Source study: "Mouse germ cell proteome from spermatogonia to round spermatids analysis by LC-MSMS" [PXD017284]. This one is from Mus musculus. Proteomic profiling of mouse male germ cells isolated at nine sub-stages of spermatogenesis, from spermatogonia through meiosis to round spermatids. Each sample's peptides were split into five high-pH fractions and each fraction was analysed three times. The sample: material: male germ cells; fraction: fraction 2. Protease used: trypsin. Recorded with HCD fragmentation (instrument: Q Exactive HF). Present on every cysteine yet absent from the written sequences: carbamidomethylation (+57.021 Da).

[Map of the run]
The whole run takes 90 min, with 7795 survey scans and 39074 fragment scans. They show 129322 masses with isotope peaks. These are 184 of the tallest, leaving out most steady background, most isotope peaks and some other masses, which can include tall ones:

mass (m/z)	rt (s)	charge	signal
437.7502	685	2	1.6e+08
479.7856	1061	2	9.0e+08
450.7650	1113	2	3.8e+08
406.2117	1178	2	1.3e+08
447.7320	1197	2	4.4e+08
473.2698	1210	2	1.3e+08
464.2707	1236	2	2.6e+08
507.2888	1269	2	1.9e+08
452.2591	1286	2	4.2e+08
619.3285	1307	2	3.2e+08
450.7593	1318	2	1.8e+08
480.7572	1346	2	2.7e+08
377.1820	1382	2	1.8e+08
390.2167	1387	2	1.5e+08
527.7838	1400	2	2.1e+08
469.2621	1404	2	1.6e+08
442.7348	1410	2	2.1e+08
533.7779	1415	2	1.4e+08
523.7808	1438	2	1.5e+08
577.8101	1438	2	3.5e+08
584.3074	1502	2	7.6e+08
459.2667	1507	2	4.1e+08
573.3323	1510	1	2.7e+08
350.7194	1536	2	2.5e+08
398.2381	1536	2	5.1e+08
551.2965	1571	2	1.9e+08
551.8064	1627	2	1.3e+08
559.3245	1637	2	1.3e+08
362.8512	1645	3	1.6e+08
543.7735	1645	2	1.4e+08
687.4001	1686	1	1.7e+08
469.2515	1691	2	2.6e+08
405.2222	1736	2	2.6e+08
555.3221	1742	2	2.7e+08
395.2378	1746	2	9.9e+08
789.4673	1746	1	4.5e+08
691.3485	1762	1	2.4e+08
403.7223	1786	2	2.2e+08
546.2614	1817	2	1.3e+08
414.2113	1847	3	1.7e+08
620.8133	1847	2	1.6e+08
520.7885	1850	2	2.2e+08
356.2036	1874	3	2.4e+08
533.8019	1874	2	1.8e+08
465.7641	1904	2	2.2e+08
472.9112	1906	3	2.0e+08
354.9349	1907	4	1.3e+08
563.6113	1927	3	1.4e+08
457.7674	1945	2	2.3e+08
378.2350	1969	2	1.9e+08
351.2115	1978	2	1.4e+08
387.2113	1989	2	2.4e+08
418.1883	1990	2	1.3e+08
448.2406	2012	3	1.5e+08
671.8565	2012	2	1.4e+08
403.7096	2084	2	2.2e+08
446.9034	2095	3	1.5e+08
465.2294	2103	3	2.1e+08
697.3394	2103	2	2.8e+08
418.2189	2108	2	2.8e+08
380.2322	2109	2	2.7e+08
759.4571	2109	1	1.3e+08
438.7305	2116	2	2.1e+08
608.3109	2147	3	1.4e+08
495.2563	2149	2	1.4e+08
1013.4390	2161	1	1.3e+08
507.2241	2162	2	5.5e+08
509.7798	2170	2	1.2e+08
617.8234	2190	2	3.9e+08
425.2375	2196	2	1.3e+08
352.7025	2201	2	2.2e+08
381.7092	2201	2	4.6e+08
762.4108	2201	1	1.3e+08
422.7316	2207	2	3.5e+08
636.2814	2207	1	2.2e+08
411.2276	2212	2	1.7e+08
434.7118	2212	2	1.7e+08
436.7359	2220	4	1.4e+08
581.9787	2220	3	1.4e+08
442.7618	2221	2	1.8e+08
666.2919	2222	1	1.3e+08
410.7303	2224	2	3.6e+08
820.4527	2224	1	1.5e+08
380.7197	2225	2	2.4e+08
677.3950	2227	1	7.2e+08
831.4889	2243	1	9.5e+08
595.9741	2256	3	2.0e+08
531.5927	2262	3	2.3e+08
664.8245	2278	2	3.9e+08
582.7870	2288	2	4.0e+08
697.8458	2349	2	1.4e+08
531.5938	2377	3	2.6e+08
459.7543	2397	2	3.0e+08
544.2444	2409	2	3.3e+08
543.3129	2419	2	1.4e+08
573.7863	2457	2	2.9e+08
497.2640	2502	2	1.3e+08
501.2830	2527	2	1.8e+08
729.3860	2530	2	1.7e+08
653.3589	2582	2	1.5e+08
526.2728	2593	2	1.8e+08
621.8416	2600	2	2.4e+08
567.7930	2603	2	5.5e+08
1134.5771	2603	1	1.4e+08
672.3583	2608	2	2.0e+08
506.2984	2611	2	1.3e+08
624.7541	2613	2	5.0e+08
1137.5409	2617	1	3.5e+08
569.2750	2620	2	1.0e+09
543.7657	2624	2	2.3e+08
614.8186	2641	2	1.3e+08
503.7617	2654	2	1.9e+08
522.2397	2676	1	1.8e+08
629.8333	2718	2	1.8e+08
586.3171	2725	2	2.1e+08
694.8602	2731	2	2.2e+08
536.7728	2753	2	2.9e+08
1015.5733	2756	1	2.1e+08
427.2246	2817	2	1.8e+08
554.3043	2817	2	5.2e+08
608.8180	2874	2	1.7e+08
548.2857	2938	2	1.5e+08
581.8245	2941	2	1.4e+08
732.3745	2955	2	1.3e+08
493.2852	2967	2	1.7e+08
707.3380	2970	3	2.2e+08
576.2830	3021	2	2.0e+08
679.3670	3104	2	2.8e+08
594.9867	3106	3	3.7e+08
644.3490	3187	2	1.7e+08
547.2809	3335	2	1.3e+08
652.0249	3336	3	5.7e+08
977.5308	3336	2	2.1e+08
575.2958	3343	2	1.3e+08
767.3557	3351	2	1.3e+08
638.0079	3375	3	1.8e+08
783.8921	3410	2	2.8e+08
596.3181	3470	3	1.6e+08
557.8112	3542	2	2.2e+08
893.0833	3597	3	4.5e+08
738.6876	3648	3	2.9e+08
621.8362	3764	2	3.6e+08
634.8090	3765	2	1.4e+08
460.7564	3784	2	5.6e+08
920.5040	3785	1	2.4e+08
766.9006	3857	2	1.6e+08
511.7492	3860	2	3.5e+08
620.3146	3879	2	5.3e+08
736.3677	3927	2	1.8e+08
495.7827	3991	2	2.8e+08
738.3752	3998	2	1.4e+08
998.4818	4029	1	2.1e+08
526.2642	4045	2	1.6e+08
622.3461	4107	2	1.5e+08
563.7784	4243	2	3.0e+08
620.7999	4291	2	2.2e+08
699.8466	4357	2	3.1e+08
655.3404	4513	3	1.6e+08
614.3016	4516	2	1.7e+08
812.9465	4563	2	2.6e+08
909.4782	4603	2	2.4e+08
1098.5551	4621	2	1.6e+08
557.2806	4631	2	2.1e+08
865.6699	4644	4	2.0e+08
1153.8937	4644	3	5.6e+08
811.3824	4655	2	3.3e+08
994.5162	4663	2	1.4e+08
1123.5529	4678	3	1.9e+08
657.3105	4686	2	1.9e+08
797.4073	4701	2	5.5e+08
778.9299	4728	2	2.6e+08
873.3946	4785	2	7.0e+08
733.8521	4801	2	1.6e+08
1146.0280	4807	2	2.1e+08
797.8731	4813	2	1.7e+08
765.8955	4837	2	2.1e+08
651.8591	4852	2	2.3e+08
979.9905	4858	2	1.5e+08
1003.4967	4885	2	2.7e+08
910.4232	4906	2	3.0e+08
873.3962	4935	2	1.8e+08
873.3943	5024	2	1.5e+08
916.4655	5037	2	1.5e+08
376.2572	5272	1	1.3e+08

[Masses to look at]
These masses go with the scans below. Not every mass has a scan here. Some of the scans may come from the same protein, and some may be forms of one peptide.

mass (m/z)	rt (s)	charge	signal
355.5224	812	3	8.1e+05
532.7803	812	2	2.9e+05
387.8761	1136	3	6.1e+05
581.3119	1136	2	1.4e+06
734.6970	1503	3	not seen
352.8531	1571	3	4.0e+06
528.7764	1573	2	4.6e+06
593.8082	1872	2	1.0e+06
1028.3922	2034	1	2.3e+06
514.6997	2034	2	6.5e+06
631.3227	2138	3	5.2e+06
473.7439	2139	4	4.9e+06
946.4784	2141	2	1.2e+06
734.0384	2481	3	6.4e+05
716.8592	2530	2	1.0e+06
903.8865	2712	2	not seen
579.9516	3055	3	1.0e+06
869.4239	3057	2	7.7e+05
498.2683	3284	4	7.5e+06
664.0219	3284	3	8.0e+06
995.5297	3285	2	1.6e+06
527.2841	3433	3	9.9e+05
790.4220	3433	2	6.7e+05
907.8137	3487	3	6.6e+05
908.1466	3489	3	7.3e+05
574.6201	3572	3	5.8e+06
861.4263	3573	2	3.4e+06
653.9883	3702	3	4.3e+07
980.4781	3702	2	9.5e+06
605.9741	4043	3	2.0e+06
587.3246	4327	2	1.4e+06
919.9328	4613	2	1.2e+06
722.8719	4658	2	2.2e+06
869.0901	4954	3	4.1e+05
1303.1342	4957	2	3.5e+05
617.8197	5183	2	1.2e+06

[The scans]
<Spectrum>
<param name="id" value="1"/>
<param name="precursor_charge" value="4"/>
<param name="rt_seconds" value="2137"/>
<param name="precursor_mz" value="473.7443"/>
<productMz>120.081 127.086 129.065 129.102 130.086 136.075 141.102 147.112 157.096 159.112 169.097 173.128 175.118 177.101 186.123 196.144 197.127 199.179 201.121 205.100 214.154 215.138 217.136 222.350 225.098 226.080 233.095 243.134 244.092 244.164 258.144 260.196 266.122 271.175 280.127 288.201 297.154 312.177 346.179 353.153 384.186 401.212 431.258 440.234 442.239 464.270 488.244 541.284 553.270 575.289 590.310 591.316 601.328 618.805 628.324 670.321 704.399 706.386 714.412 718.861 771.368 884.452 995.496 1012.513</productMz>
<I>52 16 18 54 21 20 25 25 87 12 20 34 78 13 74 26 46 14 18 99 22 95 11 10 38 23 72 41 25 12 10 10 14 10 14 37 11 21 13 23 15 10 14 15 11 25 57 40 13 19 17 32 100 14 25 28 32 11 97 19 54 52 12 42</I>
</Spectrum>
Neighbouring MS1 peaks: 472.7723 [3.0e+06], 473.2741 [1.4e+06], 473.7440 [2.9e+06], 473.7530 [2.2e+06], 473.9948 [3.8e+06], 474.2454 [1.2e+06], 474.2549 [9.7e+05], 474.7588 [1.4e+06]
Ranking:
#1 LENVSLSHQLTETQHR - 0.99
From: Golgin subfamily A member 3 (Golga3, P55937)
Ion assignments: 175.12 y1 +R, 312.18 y2 +H, 440.23 y3 +Q, 541.28 y4 +T, 670.32 y5 +E, 771.37 y6 +T, 884.45 y7 +L, 1012.51 y8 +Q, 575.29 y9++ +H, 618.81 y10++ +S, 718.86 y12++ +SL, 243.13 b2 +LE, 995.50 y8-NH3, 215.14 a2, 353.15 SHQ internal
Probably mixed in: TMIISPER (2+), giving 233.10 b2, 346.18 b3, 401.21 y3, 488.24 y4, 601.33 y5, 714.41 y6

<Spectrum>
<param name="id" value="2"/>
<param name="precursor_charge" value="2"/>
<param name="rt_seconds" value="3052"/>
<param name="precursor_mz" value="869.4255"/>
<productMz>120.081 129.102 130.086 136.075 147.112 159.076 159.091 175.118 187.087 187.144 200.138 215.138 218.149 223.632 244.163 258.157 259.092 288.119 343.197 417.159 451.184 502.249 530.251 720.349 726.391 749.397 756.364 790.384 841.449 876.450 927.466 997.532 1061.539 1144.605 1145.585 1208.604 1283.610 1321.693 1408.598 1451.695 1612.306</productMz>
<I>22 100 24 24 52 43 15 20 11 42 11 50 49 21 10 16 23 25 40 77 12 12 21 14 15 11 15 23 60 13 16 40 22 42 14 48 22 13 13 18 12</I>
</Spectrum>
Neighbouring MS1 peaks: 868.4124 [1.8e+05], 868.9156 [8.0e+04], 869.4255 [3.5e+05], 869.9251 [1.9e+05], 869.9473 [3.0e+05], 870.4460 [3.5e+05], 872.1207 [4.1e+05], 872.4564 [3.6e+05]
Ranking:
#1 TGEEIFGTIGM[+15.9949]RPN[+0.9840]AK - 0.95
From: Protein arginine N-methyltransferase 1 (Prmt1, Q9JIF0)
Ion assignments: 147.11 y1 +K, 218.15 y2 +A, 790.38 y7, 1061.54 y10 +GTI, 1208.60 y11 +F, 1321.69 y12 +I, 159.08 b2 +TG, 288.12 b3 +E, 417.16 b4 +E, 129.10 y1-H2O, 130.09 y1-NH3, 200.14 y2-H2O, 726.39 y7-CH4SO, 1144.61 y11-CH4SO, 120.08 F immonium

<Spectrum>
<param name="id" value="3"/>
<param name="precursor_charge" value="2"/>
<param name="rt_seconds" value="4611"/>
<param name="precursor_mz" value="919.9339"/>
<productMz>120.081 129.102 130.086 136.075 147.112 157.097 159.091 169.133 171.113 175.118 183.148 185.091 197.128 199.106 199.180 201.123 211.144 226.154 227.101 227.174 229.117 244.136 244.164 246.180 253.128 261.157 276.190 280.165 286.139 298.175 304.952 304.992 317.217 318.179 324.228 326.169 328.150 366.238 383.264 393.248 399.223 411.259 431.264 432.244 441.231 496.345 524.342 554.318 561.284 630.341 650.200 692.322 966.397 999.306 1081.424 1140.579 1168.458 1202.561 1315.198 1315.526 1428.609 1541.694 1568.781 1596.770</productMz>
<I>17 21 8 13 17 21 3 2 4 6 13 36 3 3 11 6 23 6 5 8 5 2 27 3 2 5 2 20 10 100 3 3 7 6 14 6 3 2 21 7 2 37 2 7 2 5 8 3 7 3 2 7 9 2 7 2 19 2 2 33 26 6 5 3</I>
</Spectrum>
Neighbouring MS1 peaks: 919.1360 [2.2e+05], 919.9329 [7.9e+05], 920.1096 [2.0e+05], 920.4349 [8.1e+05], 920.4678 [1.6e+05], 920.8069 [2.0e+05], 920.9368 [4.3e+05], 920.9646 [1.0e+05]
Ranking:
#1 SPLIIFSDCNMEN[+0.9840]AVK - 0.99
From: 4-trimethylaminobutyraldehyde dehydrogenase (Aldh9a1, Q9JLJ2)
Ion assignments: 147.11 y1 +K, 246.18 y2 +V, 317.22 y3 +A, 432.24 y4 +N[+0.9840], 561.28 y5 +E, 692.32 y6 +M, 966.40 y8 +CN, 1081.42 y9 +D, 1168.46 y10 +S, 1315.53 y11 +F, 1428.61 y12 +I, 1541.69 y13 +I, 185.09 b2 +SP, 298.18 b3 +L, 411.26 b4 +I, 524.34 b5 +I, 129.10 y1-H2O, 130.09 y1-NH3, 280.17 b3-H2O, 393.25 b4-H2O, 157.10 a2, 383.26 a4, 496.35 a5, 171.11 AV internal, 183.15 PL-CO internal, 199.18 LI-CO internal, 211.14 PL internal, 227.17 LI internal, 261.16 IF internal, 286.14 N[+0.9840]AV internal, 324.23 PLI internal, 120.08 F immonium

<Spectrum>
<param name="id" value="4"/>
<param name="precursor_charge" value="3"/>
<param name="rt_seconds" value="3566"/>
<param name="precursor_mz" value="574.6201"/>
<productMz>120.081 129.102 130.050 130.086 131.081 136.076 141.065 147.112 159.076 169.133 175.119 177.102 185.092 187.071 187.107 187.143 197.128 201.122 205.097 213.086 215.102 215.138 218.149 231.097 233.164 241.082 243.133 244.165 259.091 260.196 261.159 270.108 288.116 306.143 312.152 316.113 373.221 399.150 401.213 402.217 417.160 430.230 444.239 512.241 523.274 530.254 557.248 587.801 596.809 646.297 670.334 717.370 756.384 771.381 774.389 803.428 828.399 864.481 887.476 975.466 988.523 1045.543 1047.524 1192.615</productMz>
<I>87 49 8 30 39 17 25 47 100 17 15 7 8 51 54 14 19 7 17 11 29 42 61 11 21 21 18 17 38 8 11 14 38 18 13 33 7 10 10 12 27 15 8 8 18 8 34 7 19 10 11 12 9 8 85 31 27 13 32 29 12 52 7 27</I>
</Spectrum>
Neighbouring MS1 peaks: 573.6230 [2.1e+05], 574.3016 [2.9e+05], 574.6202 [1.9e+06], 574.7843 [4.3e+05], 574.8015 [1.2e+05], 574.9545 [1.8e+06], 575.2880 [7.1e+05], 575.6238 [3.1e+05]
Against scan 2, this peptide measures about 16.00 Da lighter. The peaks in common include that scan's b2, b3, b4, y1 and y2. Shifted by that mass: scan 2's y7 to 774.39, y10 to 1045.54, y11 to 1192.62.
Ranking:
#1 TGEEIFGTIGMRPN[+0.9840]AK - 0.98
From: Protein arginine N-methyltransferase 1 (Prmt1, Q9JIF0)
Ion assignments: 147.11 y1 +K, 218.15 y2 +A, 430.23 y4 +PN[+0.9840], 717.37 y6 +MR, 774.39 y7 +G, 887.48 y8 +I, 444.24 y8++, 988.52 y9 +T, 1045.54 y10 +G, 523.27 y10++, 1192.62 y11 +F, 596.81 y11++, 159.08 b2 +TG, 288.12 b3 +E, 417.16 b4 +E, 129.10 y1-H2O, 130.09 y1-NH3, 201.12 y2-NH3, 587.80 y11-H2O++, 141.07 b2-H2O, 270.11 b3-H2O, 399.15 b4-H2O, 512.24 b5-H2O, 131.08 a2, 177.10 FG-CO internal, 185.09 PN[+0.9840]-CO internal, 187.07 GE internal, 187.14 TI-CO internal, 197.13 TI-H2O internal, 205.10 FG internal, 213.09 PN[+0.9840] internal, 215.14 TI internal, 231.10 EE-CO internal, 233.16 IF-CO internal, 241.08 EE-H2O internal, 243.13 EI internal, 259.09 EE internal, 261.16 IF internal, 306.14 FGT internal, 316.11 GEE internal, 120.08 F immonium

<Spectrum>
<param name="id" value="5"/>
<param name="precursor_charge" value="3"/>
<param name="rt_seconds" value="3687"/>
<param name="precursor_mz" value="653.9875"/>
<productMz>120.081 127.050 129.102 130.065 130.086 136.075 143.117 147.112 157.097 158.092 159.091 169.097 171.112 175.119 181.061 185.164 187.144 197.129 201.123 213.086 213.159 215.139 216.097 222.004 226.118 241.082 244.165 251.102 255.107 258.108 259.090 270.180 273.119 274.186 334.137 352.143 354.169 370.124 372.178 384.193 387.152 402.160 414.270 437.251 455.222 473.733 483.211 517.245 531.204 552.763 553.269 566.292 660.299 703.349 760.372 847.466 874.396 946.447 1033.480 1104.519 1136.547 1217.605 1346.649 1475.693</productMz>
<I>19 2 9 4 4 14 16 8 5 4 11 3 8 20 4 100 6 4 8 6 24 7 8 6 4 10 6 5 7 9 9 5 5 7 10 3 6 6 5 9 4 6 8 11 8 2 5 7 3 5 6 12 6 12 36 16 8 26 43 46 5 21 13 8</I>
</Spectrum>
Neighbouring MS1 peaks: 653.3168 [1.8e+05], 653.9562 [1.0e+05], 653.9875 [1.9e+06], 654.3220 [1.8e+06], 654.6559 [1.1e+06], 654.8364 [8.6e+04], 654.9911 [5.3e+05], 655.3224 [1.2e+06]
Ranking:
#1 LVGSQEELASWGHEYVR - 0.99
From: 26S proteasome non-ATPase regulatory subunit 2 (Psmd2, Q8VDM4)
Ion assignments: 175.12 y1 +R, 274.19 y2 +V, 437.25 y3 +Y, 566.29 y4 +E, 703.35 y5 +H, 760.37 y6 +G, 946.45 y7 +W, 473.73 y7++, 1033.48 y8 +S, 517.25 y8++, 1104.52 y9 +A, 552.76 y9++, 1217.61 y10 +L, 1346.65 y11 +E, 1475.69 y12 +E, 874.40 y15++ +GSQ, 213.16 b2 +LV, 270.18 b3 +G, 158.09 y1-NH3, 372.18 y6-NH3++, 185.16 a2, 129.10 VG-CO internal, 157.10 VG internal, 216.10 SQ internal, 241.08 EE-H2O internal, 255.11 GSQ-H2O internal, 258.11 QE internal, 259.09 EE internal, 273.12 GSQ internal, 387.15 QEE internal, 402.16 GSQE internal, 136.08 Y immonium, 159.09 W immonium, 553.27 y9++ iso1

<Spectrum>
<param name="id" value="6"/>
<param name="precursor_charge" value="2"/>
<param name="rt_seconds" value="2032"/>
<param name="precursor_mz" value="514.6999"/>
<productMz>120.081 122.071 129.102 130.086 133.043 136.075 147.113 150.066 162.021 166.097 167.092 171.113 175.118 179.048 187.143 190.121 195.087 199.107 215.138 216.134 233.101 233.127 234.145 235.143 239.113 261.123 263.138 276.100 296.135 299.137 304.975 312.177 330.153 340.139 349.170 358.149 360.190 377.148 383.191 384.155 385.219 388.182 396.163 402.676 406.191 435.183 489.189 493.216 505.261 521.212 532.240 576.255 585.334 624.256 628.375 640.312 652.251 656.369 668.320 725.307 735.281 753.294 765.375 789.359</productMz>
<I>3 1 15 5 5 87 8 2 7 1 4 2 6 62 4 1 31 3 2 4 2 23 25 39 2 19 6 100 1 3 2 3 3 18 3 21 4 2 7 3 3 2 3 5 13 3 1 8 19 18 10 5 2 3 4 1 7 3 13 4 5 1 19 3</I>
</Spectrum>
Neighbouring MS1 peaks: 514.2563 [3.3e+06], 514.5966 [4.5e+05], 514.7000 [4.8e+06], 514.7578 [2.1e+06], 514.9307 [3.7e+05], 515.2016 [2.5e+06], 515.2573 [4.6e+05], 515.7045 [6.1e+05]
Ranking:
#1 HGYYMTPC - 0.99
From: 4-trimethylaminobutyraldehyde dehydrogenase (Aldh9a1, Q9JLJ2)
Ion assignments: 179.05 y1 +C, 276.10 y2 +P, 377.15 y3 +T, 195.09 b2 +HG, 358.15 b3 +Y, 521.21 b4 +Y, 652.25 b5 +M, 753.29 b6 +T, 340.14 b3-H2O, 167.09 a2, 330.15 a3, 493.22 a4, 624.26 a5, 725.31 a6, 171.11 TP-CO internal, 199.11 TP internal, 384.16 GYY internal, 133.04 C(cam) immonium, 136.08 Y immonium

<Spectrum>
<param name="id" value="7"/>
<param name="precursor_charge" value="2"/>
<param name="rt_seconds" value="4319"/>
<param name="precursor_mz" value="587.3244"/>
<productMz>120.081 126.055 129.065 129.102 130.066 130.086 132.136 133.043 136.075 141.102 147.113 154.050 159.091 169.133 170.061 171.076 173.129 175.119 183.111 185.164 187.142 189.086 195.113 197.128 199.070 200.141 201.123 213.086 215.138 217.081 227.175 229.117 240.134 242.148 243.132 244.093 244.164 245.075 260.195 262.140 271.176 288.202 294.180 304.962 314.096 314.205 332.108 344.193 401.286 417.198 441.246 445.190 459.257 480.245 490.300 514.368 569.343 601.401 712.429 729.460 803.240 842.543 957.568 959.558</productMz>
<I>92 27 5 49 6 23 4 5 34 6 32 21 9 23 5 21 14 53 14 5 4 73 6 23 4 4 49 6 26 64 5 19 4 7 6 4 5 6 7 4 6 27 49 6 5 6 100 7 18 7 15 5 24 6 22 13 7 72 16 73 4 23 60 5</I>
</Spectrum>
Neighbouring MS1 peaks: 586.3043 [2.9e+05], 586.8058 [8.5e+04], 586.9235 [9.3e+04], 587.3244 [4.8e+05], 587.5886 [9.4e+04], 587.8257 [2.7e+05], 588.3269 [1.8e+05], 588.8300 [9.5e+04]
Ranking:
#1 SEDLQSLLLR - 0.99
From: Caspase-9 (Casp9, Q8C3Q9)
Ion assignments: 175.12 y1 +R, 288.20 y2 +L, 401.29 y3 +L, 514.37 y4 +L, 601.40 y5 +S, 729.46 y6 +Q, 842.54 y7 +L, 957.57 y8 +D, 217.08 b2 +SE, 332.11 b3 +D, 445.19 b4 +L, 271.18 y2-NH3, 712.43 y6-NH3, 199.07 b2-H2O, 314.10 b3-H2O, 189.09 a2, 417.20 a4, 173.13 SL-CO internal, 183.11 SL-H2O internal, 201.12 SL internal, 227.18 LL internal, 229.12 DL internal, 242.15 LQ internal, 245.08 ED internal, 314.21 SLL internal

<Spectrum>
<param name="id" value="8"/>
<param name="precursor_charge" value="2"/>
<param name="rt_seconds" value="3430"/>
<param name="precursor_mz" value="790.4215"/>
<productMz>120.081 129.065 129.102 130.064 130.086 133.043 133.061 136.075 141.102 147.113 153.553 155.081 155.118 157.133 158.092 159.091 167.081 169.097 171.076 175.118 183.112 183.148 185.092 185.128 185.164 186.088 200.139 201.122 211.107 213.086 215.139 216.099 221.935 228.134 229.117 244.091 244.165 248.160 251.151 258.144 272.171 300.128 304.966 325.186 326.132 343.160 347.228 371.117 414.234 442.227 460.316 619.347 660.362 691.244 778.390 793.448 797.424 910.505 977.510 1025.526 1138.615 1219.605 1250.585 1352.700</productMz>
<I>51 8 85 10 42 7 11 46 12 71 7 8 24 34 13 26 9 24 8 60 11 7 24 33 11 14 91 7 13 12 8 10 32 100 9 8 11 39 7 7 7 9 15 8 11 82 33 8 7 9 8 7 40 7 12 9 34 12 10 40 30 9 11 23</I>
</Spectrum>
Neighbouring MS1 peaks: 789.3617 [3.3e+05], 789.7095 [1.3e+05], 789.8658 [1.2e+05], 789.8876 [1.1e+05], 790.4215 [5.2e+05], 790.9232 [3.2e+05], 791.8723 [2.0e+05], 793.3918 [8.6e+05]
Ranking:
#1 NLDVLDLHGNQITK - 0.99
From: Isoform 2 of Leucine-rich repeat-containing protein 49 (Lrrc49, Q91YK0-2) (or a close relative)
Ion assignments: 147.11 y1 +K, 248.16 y2 +T, 660.36 y6, 797.42 y7 +H, 910.51 y8 +L, 1025.53 y9 +D, 1138.62 y10 +L, 619.35 y11++ +V, 1352.70 y12 +D, 228.13 b2 +NL, 343.16 b3 +D, 442.23 b4 +V, 977.51 b9, 1219.61 b11 +NQ, 129.10 y1-H2O, 130.09 y1-NH3, 211.11 b2-NH3, 326.13 b3-NH3, 200.14 a2, 414.23 a4, 201.12 LD-CO internal, 215.14 IT internal, 229.12 LD internal, 251.15 LH internal, 300.13 GNQ internal

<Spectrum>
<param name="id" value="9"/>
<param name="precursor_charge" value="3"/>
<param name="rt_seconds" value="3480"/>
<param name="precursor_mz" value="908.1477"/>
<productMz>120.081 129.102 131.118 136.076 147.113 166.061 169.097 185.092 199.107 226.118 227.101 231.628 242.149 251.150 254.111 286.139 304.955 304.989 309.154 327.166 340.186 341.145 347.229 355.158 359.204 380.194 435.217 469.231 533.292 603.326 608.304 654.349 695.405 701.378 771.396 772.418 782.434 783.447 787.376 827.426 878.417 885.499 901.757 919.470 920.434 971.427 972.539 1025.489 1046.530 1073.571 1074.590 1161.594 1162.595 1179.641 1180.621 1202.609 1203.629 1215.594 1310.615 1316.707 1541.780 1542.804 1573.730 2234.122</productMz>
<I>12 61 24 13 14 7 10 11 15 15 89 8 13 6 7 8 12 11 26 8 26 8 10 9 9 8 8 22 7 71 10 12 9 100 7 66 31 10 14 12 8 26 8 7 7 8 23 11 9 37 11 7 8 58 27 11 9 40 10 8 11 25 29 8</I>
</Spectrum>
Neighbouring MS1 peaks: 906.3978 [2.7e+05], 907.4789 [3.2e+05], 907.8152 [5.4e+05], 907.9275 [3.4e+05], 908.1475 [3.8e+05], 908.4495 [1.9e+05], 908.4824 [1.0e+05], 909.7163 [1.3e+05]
Ranking:
#1 KPPSTLASPQTAPEIETSIAPAGESIK selected as M+2 - 0.90
From: GON-4-like protein (Gon4l, Q9DB00)
Ion assignments: 147.11 y1 +K, 347.23 y3 +SI, 533.29 y5 +GE, 701.38 y7 +PA, 772.42 y8 +A, 885.50 y9 +I, 972.54 y10 +S, 1073.57 y11 +T, 1202.61 y12 +E, 1541.78 y15 +PEI, 771.40 y15++, 695.41 b7, 782.43 b8 +S, 1179.64 b12, 129.10 y1-H2O, 1162.60 b12-NH3, 226.12 PAG internal, 286.14 PST internal, 309.15 PQT-H2O internal, 327.17 PQT internal, 340.19 PEI internal, 355.16 PAGE internal, 469.23 PEIE internal

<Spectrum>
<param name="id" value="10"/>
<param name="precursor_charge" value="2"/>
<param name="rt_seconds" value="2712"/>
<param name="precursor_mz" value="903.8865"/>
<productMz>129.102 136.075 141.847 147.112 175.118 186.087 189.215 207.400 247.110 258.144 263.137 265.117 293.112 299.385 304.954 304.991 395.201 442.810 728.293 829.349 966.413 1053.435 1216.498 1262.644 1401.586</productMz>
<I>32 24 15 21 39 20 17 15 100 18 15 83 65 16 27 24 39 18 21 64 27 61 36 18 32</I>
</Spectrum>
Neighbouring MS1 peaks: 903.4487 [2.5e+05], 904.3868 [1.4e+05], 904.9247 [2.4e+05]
Ranking:
#1 EYINAYSHTMSDYGR - 0.99
From: Syntaxin-18 (Stx18, Q8VDS8)
Ion assignments: 175.12 y1 +R, 395.20 y3 +YG, 728.29 y6 +MSD, 829.35 y7 +T, 966.41 y8 +H, 1053.44 y9 +S, 1216.50 y10 +Y, 1401.59 y12 +NA, 293.11 b2 +EY, 265.12 a2, 186.09 NA internal, 136.08 Y immonium

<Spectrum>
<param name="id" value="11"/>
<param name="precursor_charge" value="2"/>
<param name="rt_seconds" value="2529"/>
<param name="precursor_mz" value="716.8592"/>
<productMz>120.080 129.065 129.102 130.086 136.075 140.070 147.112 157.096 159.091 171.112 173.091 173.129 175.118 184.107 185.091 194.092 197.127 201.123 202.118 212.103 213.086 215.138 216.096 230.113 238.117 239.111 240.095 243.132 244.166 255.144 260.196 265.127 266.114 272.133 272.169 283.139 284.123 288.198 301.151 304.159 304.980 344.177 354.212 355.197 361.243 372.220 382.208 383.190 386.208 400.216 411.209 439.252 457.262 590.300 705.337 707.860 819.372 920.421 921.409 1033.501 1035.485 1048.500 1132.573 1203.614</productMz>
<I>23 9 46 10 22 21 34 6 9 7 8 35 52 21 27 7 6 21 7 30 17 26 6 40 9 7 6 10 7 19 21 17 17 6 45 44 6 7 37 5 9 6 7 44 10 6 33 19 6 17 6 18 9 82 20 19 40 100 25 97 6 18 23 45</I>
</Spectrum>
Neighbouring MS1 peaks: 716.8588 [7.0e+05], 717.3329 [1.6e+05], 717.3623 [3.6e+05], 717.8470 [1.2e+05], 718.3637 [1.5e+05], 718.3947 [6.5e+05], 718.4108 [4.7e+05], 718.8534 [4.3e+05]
Ranking:
#1 QTAVITNN[+0.9840]GFNPR - 0.99
From: 1-phosphatidylinositol 4,5-bisphosphate phosphodiesterase delta-1 (Plcd1, Q8R3B1)
Ion assignments: 175.12 y1 +R, 272.17 y2 +P, 386.21 y3 +N, 590.30 y5 +GF, 705.34 y6 +N[+0.9840], 819.37 y7 +N, 920.42 y8 +T, 1033.50 y9 +I, 1132.57 y10 +V, 1203.61 y11 +A, 230.11 b2 +QT, 301.15 b3 +A, 400.22 b4 +V, 255.14 y2-NH3, 212.10 b2-H2O, 213.09 b2-NH3, 283.14 b3-H2O, 284.12 b3-NH3, 382.21 b4-H2O, 383.19 b4-NH3, 202.12 a2, 372.22 a4, 707.86 precursor-H2O++, 171.11 AV internal, 173.09 TA internal, 197.13 IT-H2O internal, 215.14 IT internal, 216.10 TN internal, 120.08 F immonium

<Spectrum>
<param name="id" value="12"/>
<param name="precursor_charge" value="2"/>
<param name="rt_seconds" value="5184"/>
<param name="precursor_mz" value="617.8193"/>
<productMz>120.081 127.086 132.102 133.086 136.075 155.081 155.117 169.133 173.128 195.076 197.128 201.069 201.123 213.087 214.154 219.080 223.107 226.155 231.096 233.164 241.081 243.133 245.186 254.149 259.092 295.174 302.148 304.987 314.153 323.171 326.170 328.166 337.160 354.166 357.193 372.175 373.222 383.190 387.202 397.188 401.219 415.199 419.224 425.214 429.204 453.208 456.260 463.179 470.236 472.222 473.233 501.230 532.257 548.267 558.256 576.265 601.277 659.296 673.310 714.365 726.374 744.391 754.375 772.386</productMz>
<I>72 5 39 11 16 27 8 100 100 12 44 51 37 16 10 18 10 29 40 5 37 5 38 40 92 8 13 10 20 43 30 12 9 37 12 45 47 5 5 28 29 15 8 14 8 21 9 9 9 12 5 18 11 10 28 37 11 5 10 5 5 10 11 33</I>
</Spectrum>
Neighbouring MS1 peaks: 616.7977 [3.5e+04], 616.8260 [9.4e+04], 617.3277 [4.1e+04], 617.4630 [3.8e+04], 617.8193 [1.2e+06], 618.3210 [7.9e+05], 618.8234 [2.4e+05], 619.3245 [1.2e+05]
Ranking:
#1 EEIFGPVMSIL - 0.99
From: 4-trimethylaminobutyraldehyde dehydrogenase (Aldh9a1, Q9JLJ2)
Ion assignments: 132.10 y1 +L, 245.19 y2 +I, 259.09 b2 +EE, 372.18 b3 +I, 576.27 b5 +FG, 772.39 b7 +PV, 241.08 b2-H2O, 354.17 b3-H2O, 501.23 b4-H2O, 558.26 b5-H2O, 754.38 b7-H2O, 231.10 a2, 548.27 a5, 744.39 a7, 254.15 GPV internal, 302.15 FGP internal, 328.17 PVM internal, 401.22 FGPV internal, 415.20 PVMS internal, 120.08 F immonium

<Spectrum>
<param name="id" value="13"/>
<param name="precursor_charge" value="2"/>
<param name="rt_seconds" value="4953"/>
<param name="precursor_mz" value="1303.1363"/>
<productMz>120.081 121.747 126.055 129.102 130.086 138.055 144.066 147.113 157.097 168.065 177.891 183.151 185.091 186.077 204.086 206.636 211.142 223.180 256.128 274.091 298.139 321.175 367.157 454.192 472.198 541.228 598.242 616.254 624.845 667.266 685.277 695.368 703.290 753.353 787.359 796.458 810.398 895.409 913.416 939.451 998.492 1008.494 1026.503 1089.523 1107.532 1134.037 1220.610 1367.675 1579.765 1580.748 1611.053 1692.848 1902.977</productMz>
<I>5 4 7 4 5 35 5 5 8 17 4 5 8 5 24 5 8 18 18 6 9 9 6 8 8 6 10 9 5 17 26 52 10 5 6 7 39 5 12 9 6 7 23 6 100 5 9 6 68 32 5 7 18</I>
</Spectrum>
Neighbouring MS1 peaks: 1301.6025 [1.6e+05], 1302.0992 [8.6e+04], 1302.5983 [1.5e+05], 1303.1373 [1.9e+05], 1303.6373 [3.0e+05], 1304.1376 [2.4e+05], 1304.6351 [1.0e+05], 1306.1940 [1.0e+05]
Ranking:
#1 SPASESGSPLLPDFLPAEN[+0.9840]GGFLSSK - 0.99
From: Bridge-like lipid transfer protein family member 3B (Bltp3b, A2RSJ4)
Ion assignments: 147.11 y1 +K, 321.18 y3 +SS, 695.37 y7, 810.40 y8 +N[+0.9840], 939.45 y9 +E, 1107.53 y11 +PA, 1220.61 y12 +L, 1367.68 y13 +F, 1579.77 y15 +PD, 1692.85 y16 +L, 1902.98 y18 +PL, 185.09 b2 +SP, 256.13 b3 +A, 472.20 b5 +SE, 616.25 b7 +SG, 703.29 b8 +S, 913.42 b10 +PL, 1026.50 b11 +L, 129.10 y1-H2O, 130.09 y1-NH3, 1089.52 y11-H2O, 454.19 b5-H2O, 541.23 b6-H2O, 598.24 b7-H2O, 685.28 b8-H2O, 895.41 b10-H2O, 1008.49 b11-H2O, 157.10 a2, 211.14 PL internal, 298.14 PAE internal, 120.08 F immonium

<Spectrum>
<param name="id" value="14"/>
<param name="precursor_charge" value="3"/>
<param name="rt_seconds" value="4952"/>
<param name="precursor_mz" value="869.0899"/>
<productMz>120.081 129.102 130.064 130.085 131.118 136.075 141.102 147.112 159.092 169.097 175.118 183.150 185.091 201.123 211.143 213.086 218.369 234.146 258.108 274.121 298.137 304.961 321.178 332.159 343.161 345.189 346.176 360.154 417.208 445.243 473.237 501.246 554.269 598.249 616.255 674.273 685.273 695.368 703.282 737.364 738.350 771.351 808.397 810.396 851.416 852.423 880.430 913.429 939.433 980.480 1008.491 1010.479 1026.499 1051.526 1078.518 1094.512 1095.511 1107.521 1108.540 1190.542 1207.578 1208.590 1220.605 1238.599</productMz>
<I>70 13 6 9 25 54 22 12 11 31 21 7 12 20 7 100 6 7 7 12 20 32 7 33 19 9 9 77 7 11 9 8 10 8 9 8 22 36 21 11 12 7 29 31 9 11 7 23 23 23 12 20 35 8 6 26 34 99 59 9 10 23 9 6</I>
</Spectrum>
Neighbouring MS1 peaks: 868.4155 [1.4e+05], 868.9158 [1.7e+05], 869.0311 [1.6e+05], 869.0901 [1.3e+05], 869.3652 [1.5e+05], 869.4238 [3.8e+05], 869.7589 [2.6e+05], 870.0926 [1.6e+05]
The same neutral mass as scan 13, at another charge and at about the same time. Shared peaks include scan 13's b11, y1, y3, y7, y8, y9, y11 and y12.
Ranking:
#1 SPASESGSPLLPDFLPAEN[+0.9840]GGFLSSK - 0.99
From: Bridge-like lipid transfer protein family member 3B (Bltp3b, A2RSJ4)
Ion assignments: 147.11 y1 +K, 234.15 y2 +S, 321.18 y3 +S, 695.37 y7, 810.40 y8 +N[+0.9840], 939.43 y9 +E, 1010.48 y10 +A, 1107.52 y11 +P, 554.27 y11++, 1220.61 y12 +L, 185.09 b2 +SP, 343.16 b4 +AS, 616.26 b7 +ESG, 703.28 b8 +S, 913.43 b10 +PL, 1026.50 b11 +L, 1238.60 b13 +PD, 129.10 y1-H2O, 130.09 y1-NH3, 598.25 b7-H2O, 685.27 b8-H2O, 1008.49 b11-H2O, 298.14 PAE internal, 360.15 PDF internal, 473.24 LPDF internal, 120.08 F immonium

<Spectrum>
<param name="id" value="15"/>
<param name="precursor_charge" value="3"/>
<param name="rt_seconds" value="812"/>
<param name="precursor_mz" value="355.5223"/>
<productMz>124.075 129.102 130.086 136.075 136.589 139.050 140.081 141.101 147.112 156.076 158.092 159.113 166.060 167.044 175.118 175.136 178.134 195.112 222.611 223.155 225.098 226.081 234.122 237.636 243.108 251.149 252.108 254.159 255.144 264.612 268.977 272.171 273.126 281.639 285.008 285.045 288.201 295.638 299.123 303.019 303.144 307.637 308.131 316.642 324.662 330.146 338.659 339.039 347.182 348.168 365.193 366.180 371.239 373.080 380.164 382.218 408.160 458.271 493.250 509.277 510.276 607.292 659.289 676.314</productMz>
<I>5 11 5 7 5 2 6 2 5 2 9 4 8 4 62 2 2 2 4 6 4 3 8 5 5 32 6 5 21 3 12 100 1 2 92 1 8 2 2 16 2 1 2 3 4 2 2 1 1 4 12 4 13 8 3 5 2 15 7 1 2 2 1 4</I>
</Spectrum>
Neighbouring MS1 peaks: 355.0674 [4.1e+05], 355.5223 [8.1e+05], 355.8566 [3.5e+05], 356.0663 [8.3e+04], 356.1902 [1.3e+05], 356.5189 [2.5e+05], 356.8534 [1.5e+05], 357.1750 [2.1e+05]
Ranking:
#1 LHNQNSVPR - 0.99
From: Golgin subfamily A member 3 (Golga3, P55937)
Ion assignments: 175.12 y1 +R, 272.17 y2 +P, 136.59 y2++, 371.24 y3 +V, 458.27 y4 +S, 251.15 b2 +LH, 365.19 b3 +N, 493.25 b4 +Q, 607.29 b5 +N, 158.09 y1-NH3, 254.16 y2-H2O, 255.14 y2-NH3, 347.18 b3-H2O, 348.17 b3-NH3, 295.64 b5-NH3++, 676.31 b6-H2O, 338.66 b6-H2O++, 223.16 a2, 243.11 NQ internal, 252.11 HN internal, 380.16 HNQ internal

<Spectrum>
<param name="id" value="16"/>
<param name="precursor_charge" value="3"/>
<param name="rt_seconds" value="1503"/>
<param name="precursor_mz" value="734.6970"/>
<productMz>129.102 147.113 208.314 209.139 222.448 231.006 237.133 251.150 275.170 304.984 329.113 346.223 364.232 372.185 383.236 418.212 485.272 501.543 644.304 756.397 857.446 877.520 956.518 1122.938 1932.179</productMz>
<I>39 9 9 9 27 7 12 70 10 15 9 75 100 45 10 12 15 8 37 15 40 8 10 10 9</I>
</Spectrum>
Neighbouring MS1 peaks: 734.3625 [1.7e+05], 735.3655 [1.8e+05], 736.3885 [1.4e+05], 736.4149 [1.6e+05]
Ranking:
#1 KSMAPEPTQSSTVTSSAQHVK selected as M+1 - 0.90
From: Bridge-like lipid transfer protein family member 3B (Bltp3b, A2RSJ4)
Ion assignments: 147.11 y1 +K, 383.24 y3 +HV, 756.40 y7, 857.45 y8 +T, 956.52 y9 +V, 418.21 b4, 644.30 b6 +PE, 129.10 y1-H2O

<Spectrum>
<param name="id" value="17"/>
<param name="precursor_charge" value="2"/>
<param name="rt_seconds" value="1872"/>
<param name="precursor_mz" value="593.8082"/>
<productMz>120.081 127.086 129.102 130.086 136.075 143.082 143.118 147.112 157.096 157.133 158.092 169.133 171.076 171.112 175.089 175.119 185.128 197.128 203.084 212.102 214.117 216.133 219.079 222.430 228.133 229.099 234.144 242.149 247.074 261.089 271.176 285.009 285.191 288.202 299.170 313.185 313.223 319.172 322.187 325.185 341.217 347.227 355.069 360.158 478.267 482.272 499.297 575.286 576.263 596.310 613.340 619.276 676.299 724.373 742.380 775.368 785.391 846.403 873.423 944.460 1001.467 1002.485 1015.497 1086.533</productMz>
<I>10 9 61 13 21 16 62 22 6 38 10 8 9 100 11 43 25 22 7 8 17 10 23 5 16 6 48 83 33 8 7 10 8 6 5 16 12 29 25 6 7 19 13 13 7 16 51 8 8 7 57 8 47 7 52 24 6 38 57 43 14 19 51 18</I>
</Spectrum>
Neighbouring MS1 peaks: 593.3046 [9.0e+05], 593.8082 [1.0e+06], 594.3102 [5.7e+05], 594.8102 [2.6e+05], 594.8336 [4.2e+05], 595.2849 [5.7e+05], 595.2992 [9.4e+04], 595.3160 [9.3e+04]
Ranking:
#1 ALGVAVGGGADGSR - 0.98
From: Syntaxin-18 (Stx18, Q8VDS8)
Ion assignments: 175.12 y1 +R, 319.17 y3 +GS, 619.28 y7, 676.30 y8 +G, 775.37 y9 +V, 846.40 y10 +A, 1002.49 y12 +GV, 185.13 b2 +AL, 242.15 b3 +G, 341.22 b4 +V, 158.09 y1-NH3, 157.13 a2, 313.22 a4, 214.12 VGG internal, 228.13 GVA internal
Probably mixed in: VAAAMENPNLR (2+), giving 171.11 b2, 288.20 y2, 313.19 b4, 499.30 y4, 613.34 y5, 742.38 y6, 873.42 y7, 944.46 y8, 1015.50 y9, 1086.53 y10

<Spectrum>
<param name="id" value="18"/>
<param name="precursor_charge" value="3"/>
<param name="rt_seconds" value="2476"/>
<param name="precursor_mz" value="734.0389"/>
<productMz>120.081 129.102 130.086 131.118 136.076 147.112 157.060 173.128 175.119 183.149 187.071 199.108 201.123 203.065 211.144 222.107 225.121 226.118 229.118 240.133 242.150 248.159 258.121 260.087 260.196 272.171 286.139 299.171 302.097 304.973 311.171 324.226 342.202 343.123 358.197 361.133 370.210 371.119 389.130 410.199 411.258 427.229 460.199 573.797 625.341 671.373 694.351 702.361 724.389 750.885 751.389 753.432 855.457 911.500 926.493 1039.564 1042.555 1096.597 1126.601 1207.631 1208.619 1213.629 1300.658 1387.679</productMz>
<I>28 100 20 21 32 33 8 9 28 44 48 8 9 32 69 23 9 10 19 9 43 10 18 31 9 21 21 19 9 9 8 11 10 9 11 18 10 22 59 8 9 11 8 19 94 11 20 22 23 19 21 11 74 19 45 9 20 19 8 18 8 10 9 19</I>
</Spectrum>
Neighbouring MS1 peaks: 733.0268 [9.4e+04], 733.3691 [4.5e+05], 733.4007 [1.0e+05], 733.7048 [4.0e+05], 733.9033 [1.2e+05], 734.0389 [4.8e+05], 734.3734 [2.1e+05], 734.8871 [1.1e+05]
Ranking:
#1 SDGEVPLLSSSSQSAKPGAQPR selected as M+2 - 0.99
From: GON-4-like protein (Gon4l, Q9DB00)
Ion assignments: 175.12 y1 +R, 272.17 y2 +P, 625.34 y6, 753.43 y7 +K, 911.50 y9 +SA, 1039.56 y10 +Q, 1126.60 y11 +S, 1213.63 y12 +S, 1300.66 y13 +S, 1387.68 y14 +S, 694.35 y14++, 750.89 y15++ +L, 203.07 b2 +SD, 260.09 b3 +G, 389.13 b4 +E, 371.12 b4-H2O, 361.13 a4, 226.12 PGA internal, 286.14 GEV internal, 302.10 DGE internal, 324.23 PLL internal, 411.26 PLLS internal, 751.39 y15++ iso1

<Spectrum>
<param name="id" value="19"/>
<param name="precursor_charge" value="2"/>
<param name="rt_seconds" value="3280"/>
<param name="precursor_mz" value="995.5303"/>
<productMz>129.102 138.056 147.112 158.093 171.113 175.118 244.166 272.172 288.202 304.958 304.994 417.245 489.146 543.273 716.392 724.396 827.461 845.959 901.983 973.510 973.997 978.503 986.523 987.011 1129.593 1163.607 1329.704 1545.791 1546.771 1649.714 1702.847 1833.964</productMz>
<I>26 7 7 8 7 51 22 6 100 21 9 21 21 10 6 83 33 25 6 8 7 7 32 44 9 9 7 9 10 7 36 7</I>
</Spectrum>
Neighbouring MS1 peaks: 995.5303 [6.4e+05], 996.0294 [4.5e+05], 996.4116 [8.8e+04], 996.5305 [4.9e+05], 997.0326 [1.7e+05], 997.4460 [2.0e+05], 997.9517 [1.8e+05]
Ranking:
#1 LGEKDTSLYRPALEELR - 0.90
From: 26S proteasome non-ATPase regulatory subunit 2 (Psmd2, Q8VDM4)
Ion assignments: 175.12 y1 +R, 288.20 y2 +L, 417.25 y3 +E, 827.46 y7, 724.40 y12++, 845.96 y14++ +KD, 171.11 b2 +LG, 543.27 b5 +EKD, 1163.61 b10, 1702.85 b15, 158.09 y1-NH3, 1129.59 y9-NH3, 1329.70 y11-NH3, 1545.79 y13-NH3, 986.52 precursor-H2O++, 987.01 precursor-NH3++

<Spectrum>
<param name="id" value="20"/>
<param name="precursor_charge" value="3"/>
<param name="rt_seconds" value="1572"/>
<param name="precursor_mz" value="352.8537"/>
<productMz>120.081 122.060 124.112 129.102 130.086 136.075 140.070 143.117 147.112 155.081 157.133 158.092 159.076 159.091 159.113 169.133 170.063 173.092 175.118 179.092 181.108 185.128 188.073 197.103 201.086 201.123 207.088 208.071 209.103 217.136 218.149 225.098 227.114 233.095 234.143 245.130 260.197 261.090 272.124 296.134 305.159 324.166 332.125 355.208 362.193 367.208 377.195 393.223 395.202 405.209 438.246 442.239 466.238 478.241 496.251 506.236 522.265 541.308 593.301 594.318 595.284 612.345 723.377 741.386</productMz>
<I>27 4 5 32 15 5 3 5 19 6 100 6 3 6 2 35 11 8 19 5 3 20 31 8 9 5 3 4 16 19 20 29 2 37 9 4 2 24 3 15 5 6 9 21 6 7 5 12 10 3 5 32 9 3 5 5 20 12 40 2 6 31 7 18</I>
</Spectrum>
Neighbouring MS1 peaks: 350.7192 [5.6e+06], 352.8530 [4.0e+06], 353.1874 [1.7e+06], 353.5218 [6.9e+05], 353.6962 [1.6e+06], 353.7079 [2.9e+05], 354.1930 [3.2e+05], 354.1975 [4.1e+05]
Ranking:
#1 ALMEAVSHAK - 0.99
From: Brefeldin A-inhibited guanine nucleotide-exchange protein 2 (Arfgef2, A2A5R2)
Ion assignments: 147.11 y1 +K, 218.15 y2 +A, 355.21 y3 +H, 442.24 y4 +S, 541.31 y5 +V, 612.35 y6 +A, 741.39 y7 +E, 185.13 b2 +AL, 129.10 y1-H2O, 130.09 y1-NH3, 201.12 y2-NH3, 723.38 y7-H2O, 362.19 y7-H2O++, 157.13 a2, 296.13 SHA internal, 324.17 VSH internal, 332.13 MEA internal, 395.20 AVSH internal

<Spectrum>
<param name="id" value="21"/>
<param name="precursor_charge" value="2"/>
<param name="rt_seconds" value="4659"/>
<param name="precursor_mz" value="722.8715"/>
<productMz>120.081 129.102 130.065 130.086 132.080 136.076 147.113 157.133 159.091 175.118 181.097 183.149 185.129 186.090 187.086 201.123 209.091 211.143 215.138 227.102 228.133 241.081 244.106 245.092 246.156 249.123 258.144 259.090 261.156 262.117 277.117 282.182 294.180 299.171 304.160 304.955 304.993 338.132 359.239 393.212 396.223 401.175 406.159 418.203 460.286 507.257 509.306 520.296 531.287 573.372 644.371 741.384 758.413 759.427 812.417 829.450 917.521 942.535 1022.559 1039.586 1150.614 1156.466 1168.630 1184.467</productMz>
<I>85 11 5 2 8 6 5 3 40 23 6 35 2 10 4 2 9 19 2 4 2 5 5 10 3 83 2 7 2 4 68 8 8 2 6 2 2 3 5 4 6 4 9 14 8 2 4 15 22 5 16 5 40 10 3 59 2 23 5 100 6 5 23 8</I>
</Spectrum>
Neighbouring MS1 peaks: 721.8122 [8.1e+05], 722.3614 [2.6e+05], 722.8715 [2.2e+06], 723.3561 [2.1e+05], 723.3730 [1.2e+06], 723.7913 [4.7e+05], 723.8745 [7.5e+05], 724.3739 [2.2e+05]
Ranking:
#1 FEEPLANLLNER - 0.99
From: GON-4-like protein (Gon4l, Q9DB00)
Ion assignments: 175.12 y1 +R, 304.16 y2 +E, 418.20 y3 +N, 531.29 y4 +L, 644.37 y5 +L, 758.41 y6 +N, 829.45 y7 +A, 942.54 y8 +L, 1039.59 y9 +P, 520.30 y9++, 1168.63 y10 +E, 277.12 b2 +FE, 406.16 b3 +E, 401.18 y3-NH3, 741.38 y6-NH3, 812.42 y7-NH3, 1022.56 y9-NH3, 1150.61 y10-H2O, 249.12 a2, 157.13 LA-CO internal, 183.15 PL-CO internal, 185.13 LA internal, 209.09 EP-H2O internal, 211.14 PL internal, 227.10 EP internal, 228.13 NL internal, 241.08 EE-H2O internal, 259.09 EE internal, 282.18 PLA internal, 299.17 LAN internal, 396.22 PLAN internal, 509.31 PLANL internal, 120.08 F immonium

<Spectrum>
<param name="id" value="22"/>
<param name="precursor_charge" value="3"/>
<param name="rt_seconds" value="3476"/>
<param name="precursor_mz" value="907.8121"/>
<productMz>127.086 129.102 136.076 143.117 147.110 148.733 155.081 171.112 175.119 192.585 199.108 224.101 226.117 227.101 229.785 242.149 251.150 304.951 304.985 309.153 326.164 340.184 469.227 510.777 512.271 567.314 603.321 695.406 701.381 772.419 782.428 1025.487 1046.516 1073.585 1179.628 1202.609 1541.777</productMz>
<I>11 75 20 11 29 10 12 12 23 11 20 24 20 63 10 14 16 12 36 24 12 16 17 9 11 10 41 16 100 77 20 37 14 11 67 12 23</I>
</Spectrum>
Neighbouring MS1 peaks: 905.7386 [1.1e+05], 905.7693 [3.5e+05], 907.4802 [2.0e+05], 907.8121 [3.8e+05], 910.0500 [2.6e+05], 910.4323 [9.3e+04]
Ranking:
#1 KPPSTLASPQTAPEIETSIAPAGESIK selected as M+1 - 0.90
From: GON-4-like protein (Gon4l, Q9DB00)
Ion assignments: 147.11 y1 +K, 701.38 y7, 772.42 y8 +A, 1073.59 y11 +TSI, 1202.61 y12 +E, 1541.78 y15 +PEI, 695.41 b7, 782.43 b8 +S, 1179.63 b12, 129.10 y1-H2O, 226.12 PAG internal, 340.18 PEI internal, 469.23 PEIE internal, 567.31 PPSTLA internal

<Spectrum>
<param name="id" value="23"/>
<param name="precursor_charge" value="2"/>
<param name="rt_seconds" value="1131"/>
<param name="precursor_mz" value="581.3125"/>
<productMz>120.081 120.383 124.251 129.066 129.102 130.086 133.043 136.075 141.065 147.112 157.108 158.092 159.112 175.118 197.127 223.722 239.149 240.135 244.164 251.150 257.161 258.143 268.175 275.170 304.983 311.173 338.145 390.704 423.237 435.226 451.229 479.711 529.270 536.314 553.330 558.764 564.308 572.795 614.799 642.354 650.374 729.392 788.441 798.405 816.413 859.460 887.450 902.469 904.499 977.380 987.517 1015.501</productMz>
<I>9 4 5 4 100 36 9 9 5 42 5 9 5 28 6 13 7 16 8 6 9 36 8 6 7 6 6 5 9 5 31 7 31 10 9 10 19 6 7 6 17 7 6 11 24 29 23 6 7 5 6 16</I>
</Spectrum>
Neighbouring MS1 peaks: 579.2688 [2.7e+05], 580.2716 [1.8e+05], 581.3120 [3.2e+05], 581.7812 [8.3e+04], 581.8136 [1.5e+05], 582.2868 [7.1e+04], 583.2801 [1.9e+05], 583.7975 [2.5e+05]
Ranking:
#1 RLGSDLSSAQK - 0.99
From: a variant or close relative of Golgin subfamily A member 3 (Golga3, P55937)
Ion assignments: 147.11 y1 +K, 275.17 y2 +Q, 529.27 b5, 642.35 b6 +L, 729.39 b7 +S, 816.41 b8 +S, 887.45 b9 +A, 1015.50 b10 +Q, 129.10 y1-H2O, 130.09 y1-NH3, 257.16 y2-H2O, 258.14 y2-NH3, 987.52 y10-H2O, 798.41 b8-H2O, 435.23 b9-H2O++, 859.46 a9, 572.80 precursor-NH3++

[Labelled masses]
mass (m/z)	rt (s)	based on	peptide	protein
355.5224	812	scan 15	LHNQNSVPR	Golga3
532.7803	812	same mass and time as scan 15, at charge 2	LHNQNSVPR	Golga3
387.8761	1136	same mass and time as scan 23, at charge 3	RLGSDLSSAQK	a variant or close relative of Golga3
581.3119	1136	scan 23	RLGSDLSSAQK	a variant or close relative of Golga3
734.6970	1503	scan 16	KSMAPEPTQSSTVTSSAQHVK selected as M+1	Bltp3b
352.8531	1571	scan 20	ALMEAVSHAK	Arfgef2
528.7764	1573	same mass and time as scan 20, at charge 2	ALMEAVSHAK	Arfgef2
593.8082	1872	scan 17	ALGVAVGGGADGSR	Stx18
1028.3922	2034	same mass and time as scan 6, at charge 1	HGYYMTPC	Aldh9a1
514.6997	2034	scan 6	HGYYMTPC	Aldh9a1
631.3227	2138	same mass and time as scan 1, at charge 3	LENVSLSHQLTETQHR	Golga3
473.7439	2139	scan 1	LENVSLSHQLTETQHR	Golga3
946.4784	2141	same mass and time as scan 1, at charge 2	LENVSLSHQLTETQHR	Golga3
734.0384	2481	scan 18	SDGEVPLLSSSSQSAKPGAQPR selected as M+2	Gon4l
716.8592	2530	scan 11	QTAVITNN[+0.9840]GFNPR	Plcd1
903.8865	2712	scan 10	EYINAYSHTMSDYGR	Stx18
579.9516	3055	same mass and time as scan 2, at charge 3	TGEEIFGTIGM[+15.9949]RPN[+0.9840]AK	Prmt1
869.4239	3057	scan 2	TGEEIFGTIGM[+15.9949]RPN[+0.9840]AK	Prmt1
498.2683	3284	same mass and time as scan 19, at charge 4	LGEKDTSLYRPALEELR	Psmd2
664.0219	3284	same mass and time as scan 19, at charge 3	LGEKDTSLYRPALEELR	Psmd2
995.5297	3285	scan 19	LGEKDTSLYRPALEELR	Psmd2
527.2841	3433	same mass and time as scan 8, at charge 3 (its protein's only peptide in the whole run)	NLDVLDLHGNQITK	Lrrc49 (or a close relative) (rests on one peptide)
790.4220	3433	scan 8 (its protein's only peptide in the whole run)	NLDVLDLHGNQITK	Lrrc49 (or a close relative) (rests on one peptide)
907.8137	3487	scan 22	KPPSTLASPQTAPEIETSIAPAGESIK selected as M+1	Gon4l
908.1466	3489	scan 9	KPPSTLASPQTAPEIETSIAPAGESIK selected as M+2	Gon4l
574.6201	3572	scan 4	TGEEIFGTIGMRPN[+0.9840]AK	Prmt1
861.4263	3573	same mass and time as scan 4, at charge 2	TGEEIFGTIGMRPN[+0.9840]AK	Prmt1
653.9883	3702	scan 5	LVGSQEELASWGHEYVR	Psmd2
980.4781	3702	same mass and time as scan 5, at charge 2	LVGSQEELASWGHEYVR	Psmd2
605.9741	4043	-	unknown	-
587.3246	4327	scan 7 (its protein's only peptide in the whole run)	SEDLQSLLLR	Casp9 (rests on one peptide)
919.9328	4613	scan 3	SPLIIFSDCNMEN[+0.9840]AVK	Aldh9a1
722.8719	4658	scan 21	FEEPLANLLNER	Gon4l
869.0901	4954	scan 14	SPASESGSPLLPDFLPAEN[+0.9840]GGFLSSK	Bltp3b
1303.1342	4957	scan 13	SPASESGSPLLPDFLPAEN[+0.9840]GGFLSSK	Bltp3b
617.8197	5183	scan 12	EEIFGPVMSIL	Aldh9a1

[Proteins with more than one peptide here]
- Scans 1, 15 and 23: 3 peptides of Golgin subfamily A member 3 (Golga3, P55937) or of its close relatives.
- Scans 3, 6 and 12: 3 peptides of 4-trimethylaminobutyraldehyde dehydrogenase (Aldh9a1, Q9JLJ2). These scans cover residues 259-274, 369-376 and 390-400 of its 494 residues.
- Scans 5 and 19: 2 peptides of 26S proteasome non-ATPase regulatory subunit 2 (Psmd2, Q8VDM4). These scans cover residues 63-79 and 144-160 of its 908 residues.
- Scans 9, 18, 21 and 22: 3 peptides of GON-4-like protein (Gon4l, Q9DB00). These scans cover residues 175-196, 642-653 and 1578-1604 of its 2260 residues.
- Scans 10 and 17: 2 peptides of Syntaxin-18 (Stx18, Q8VDS8). These scans cover residues 22-35 and 73-87 of its 334 residues.
- Scans 13, 14 and 16: 2 peptides of Bridge-like lipid transfer protein family member 3B (Bltp3b, A2RSJ4). These scans cover residues 272-292 and 883-908 of its 1457 residues.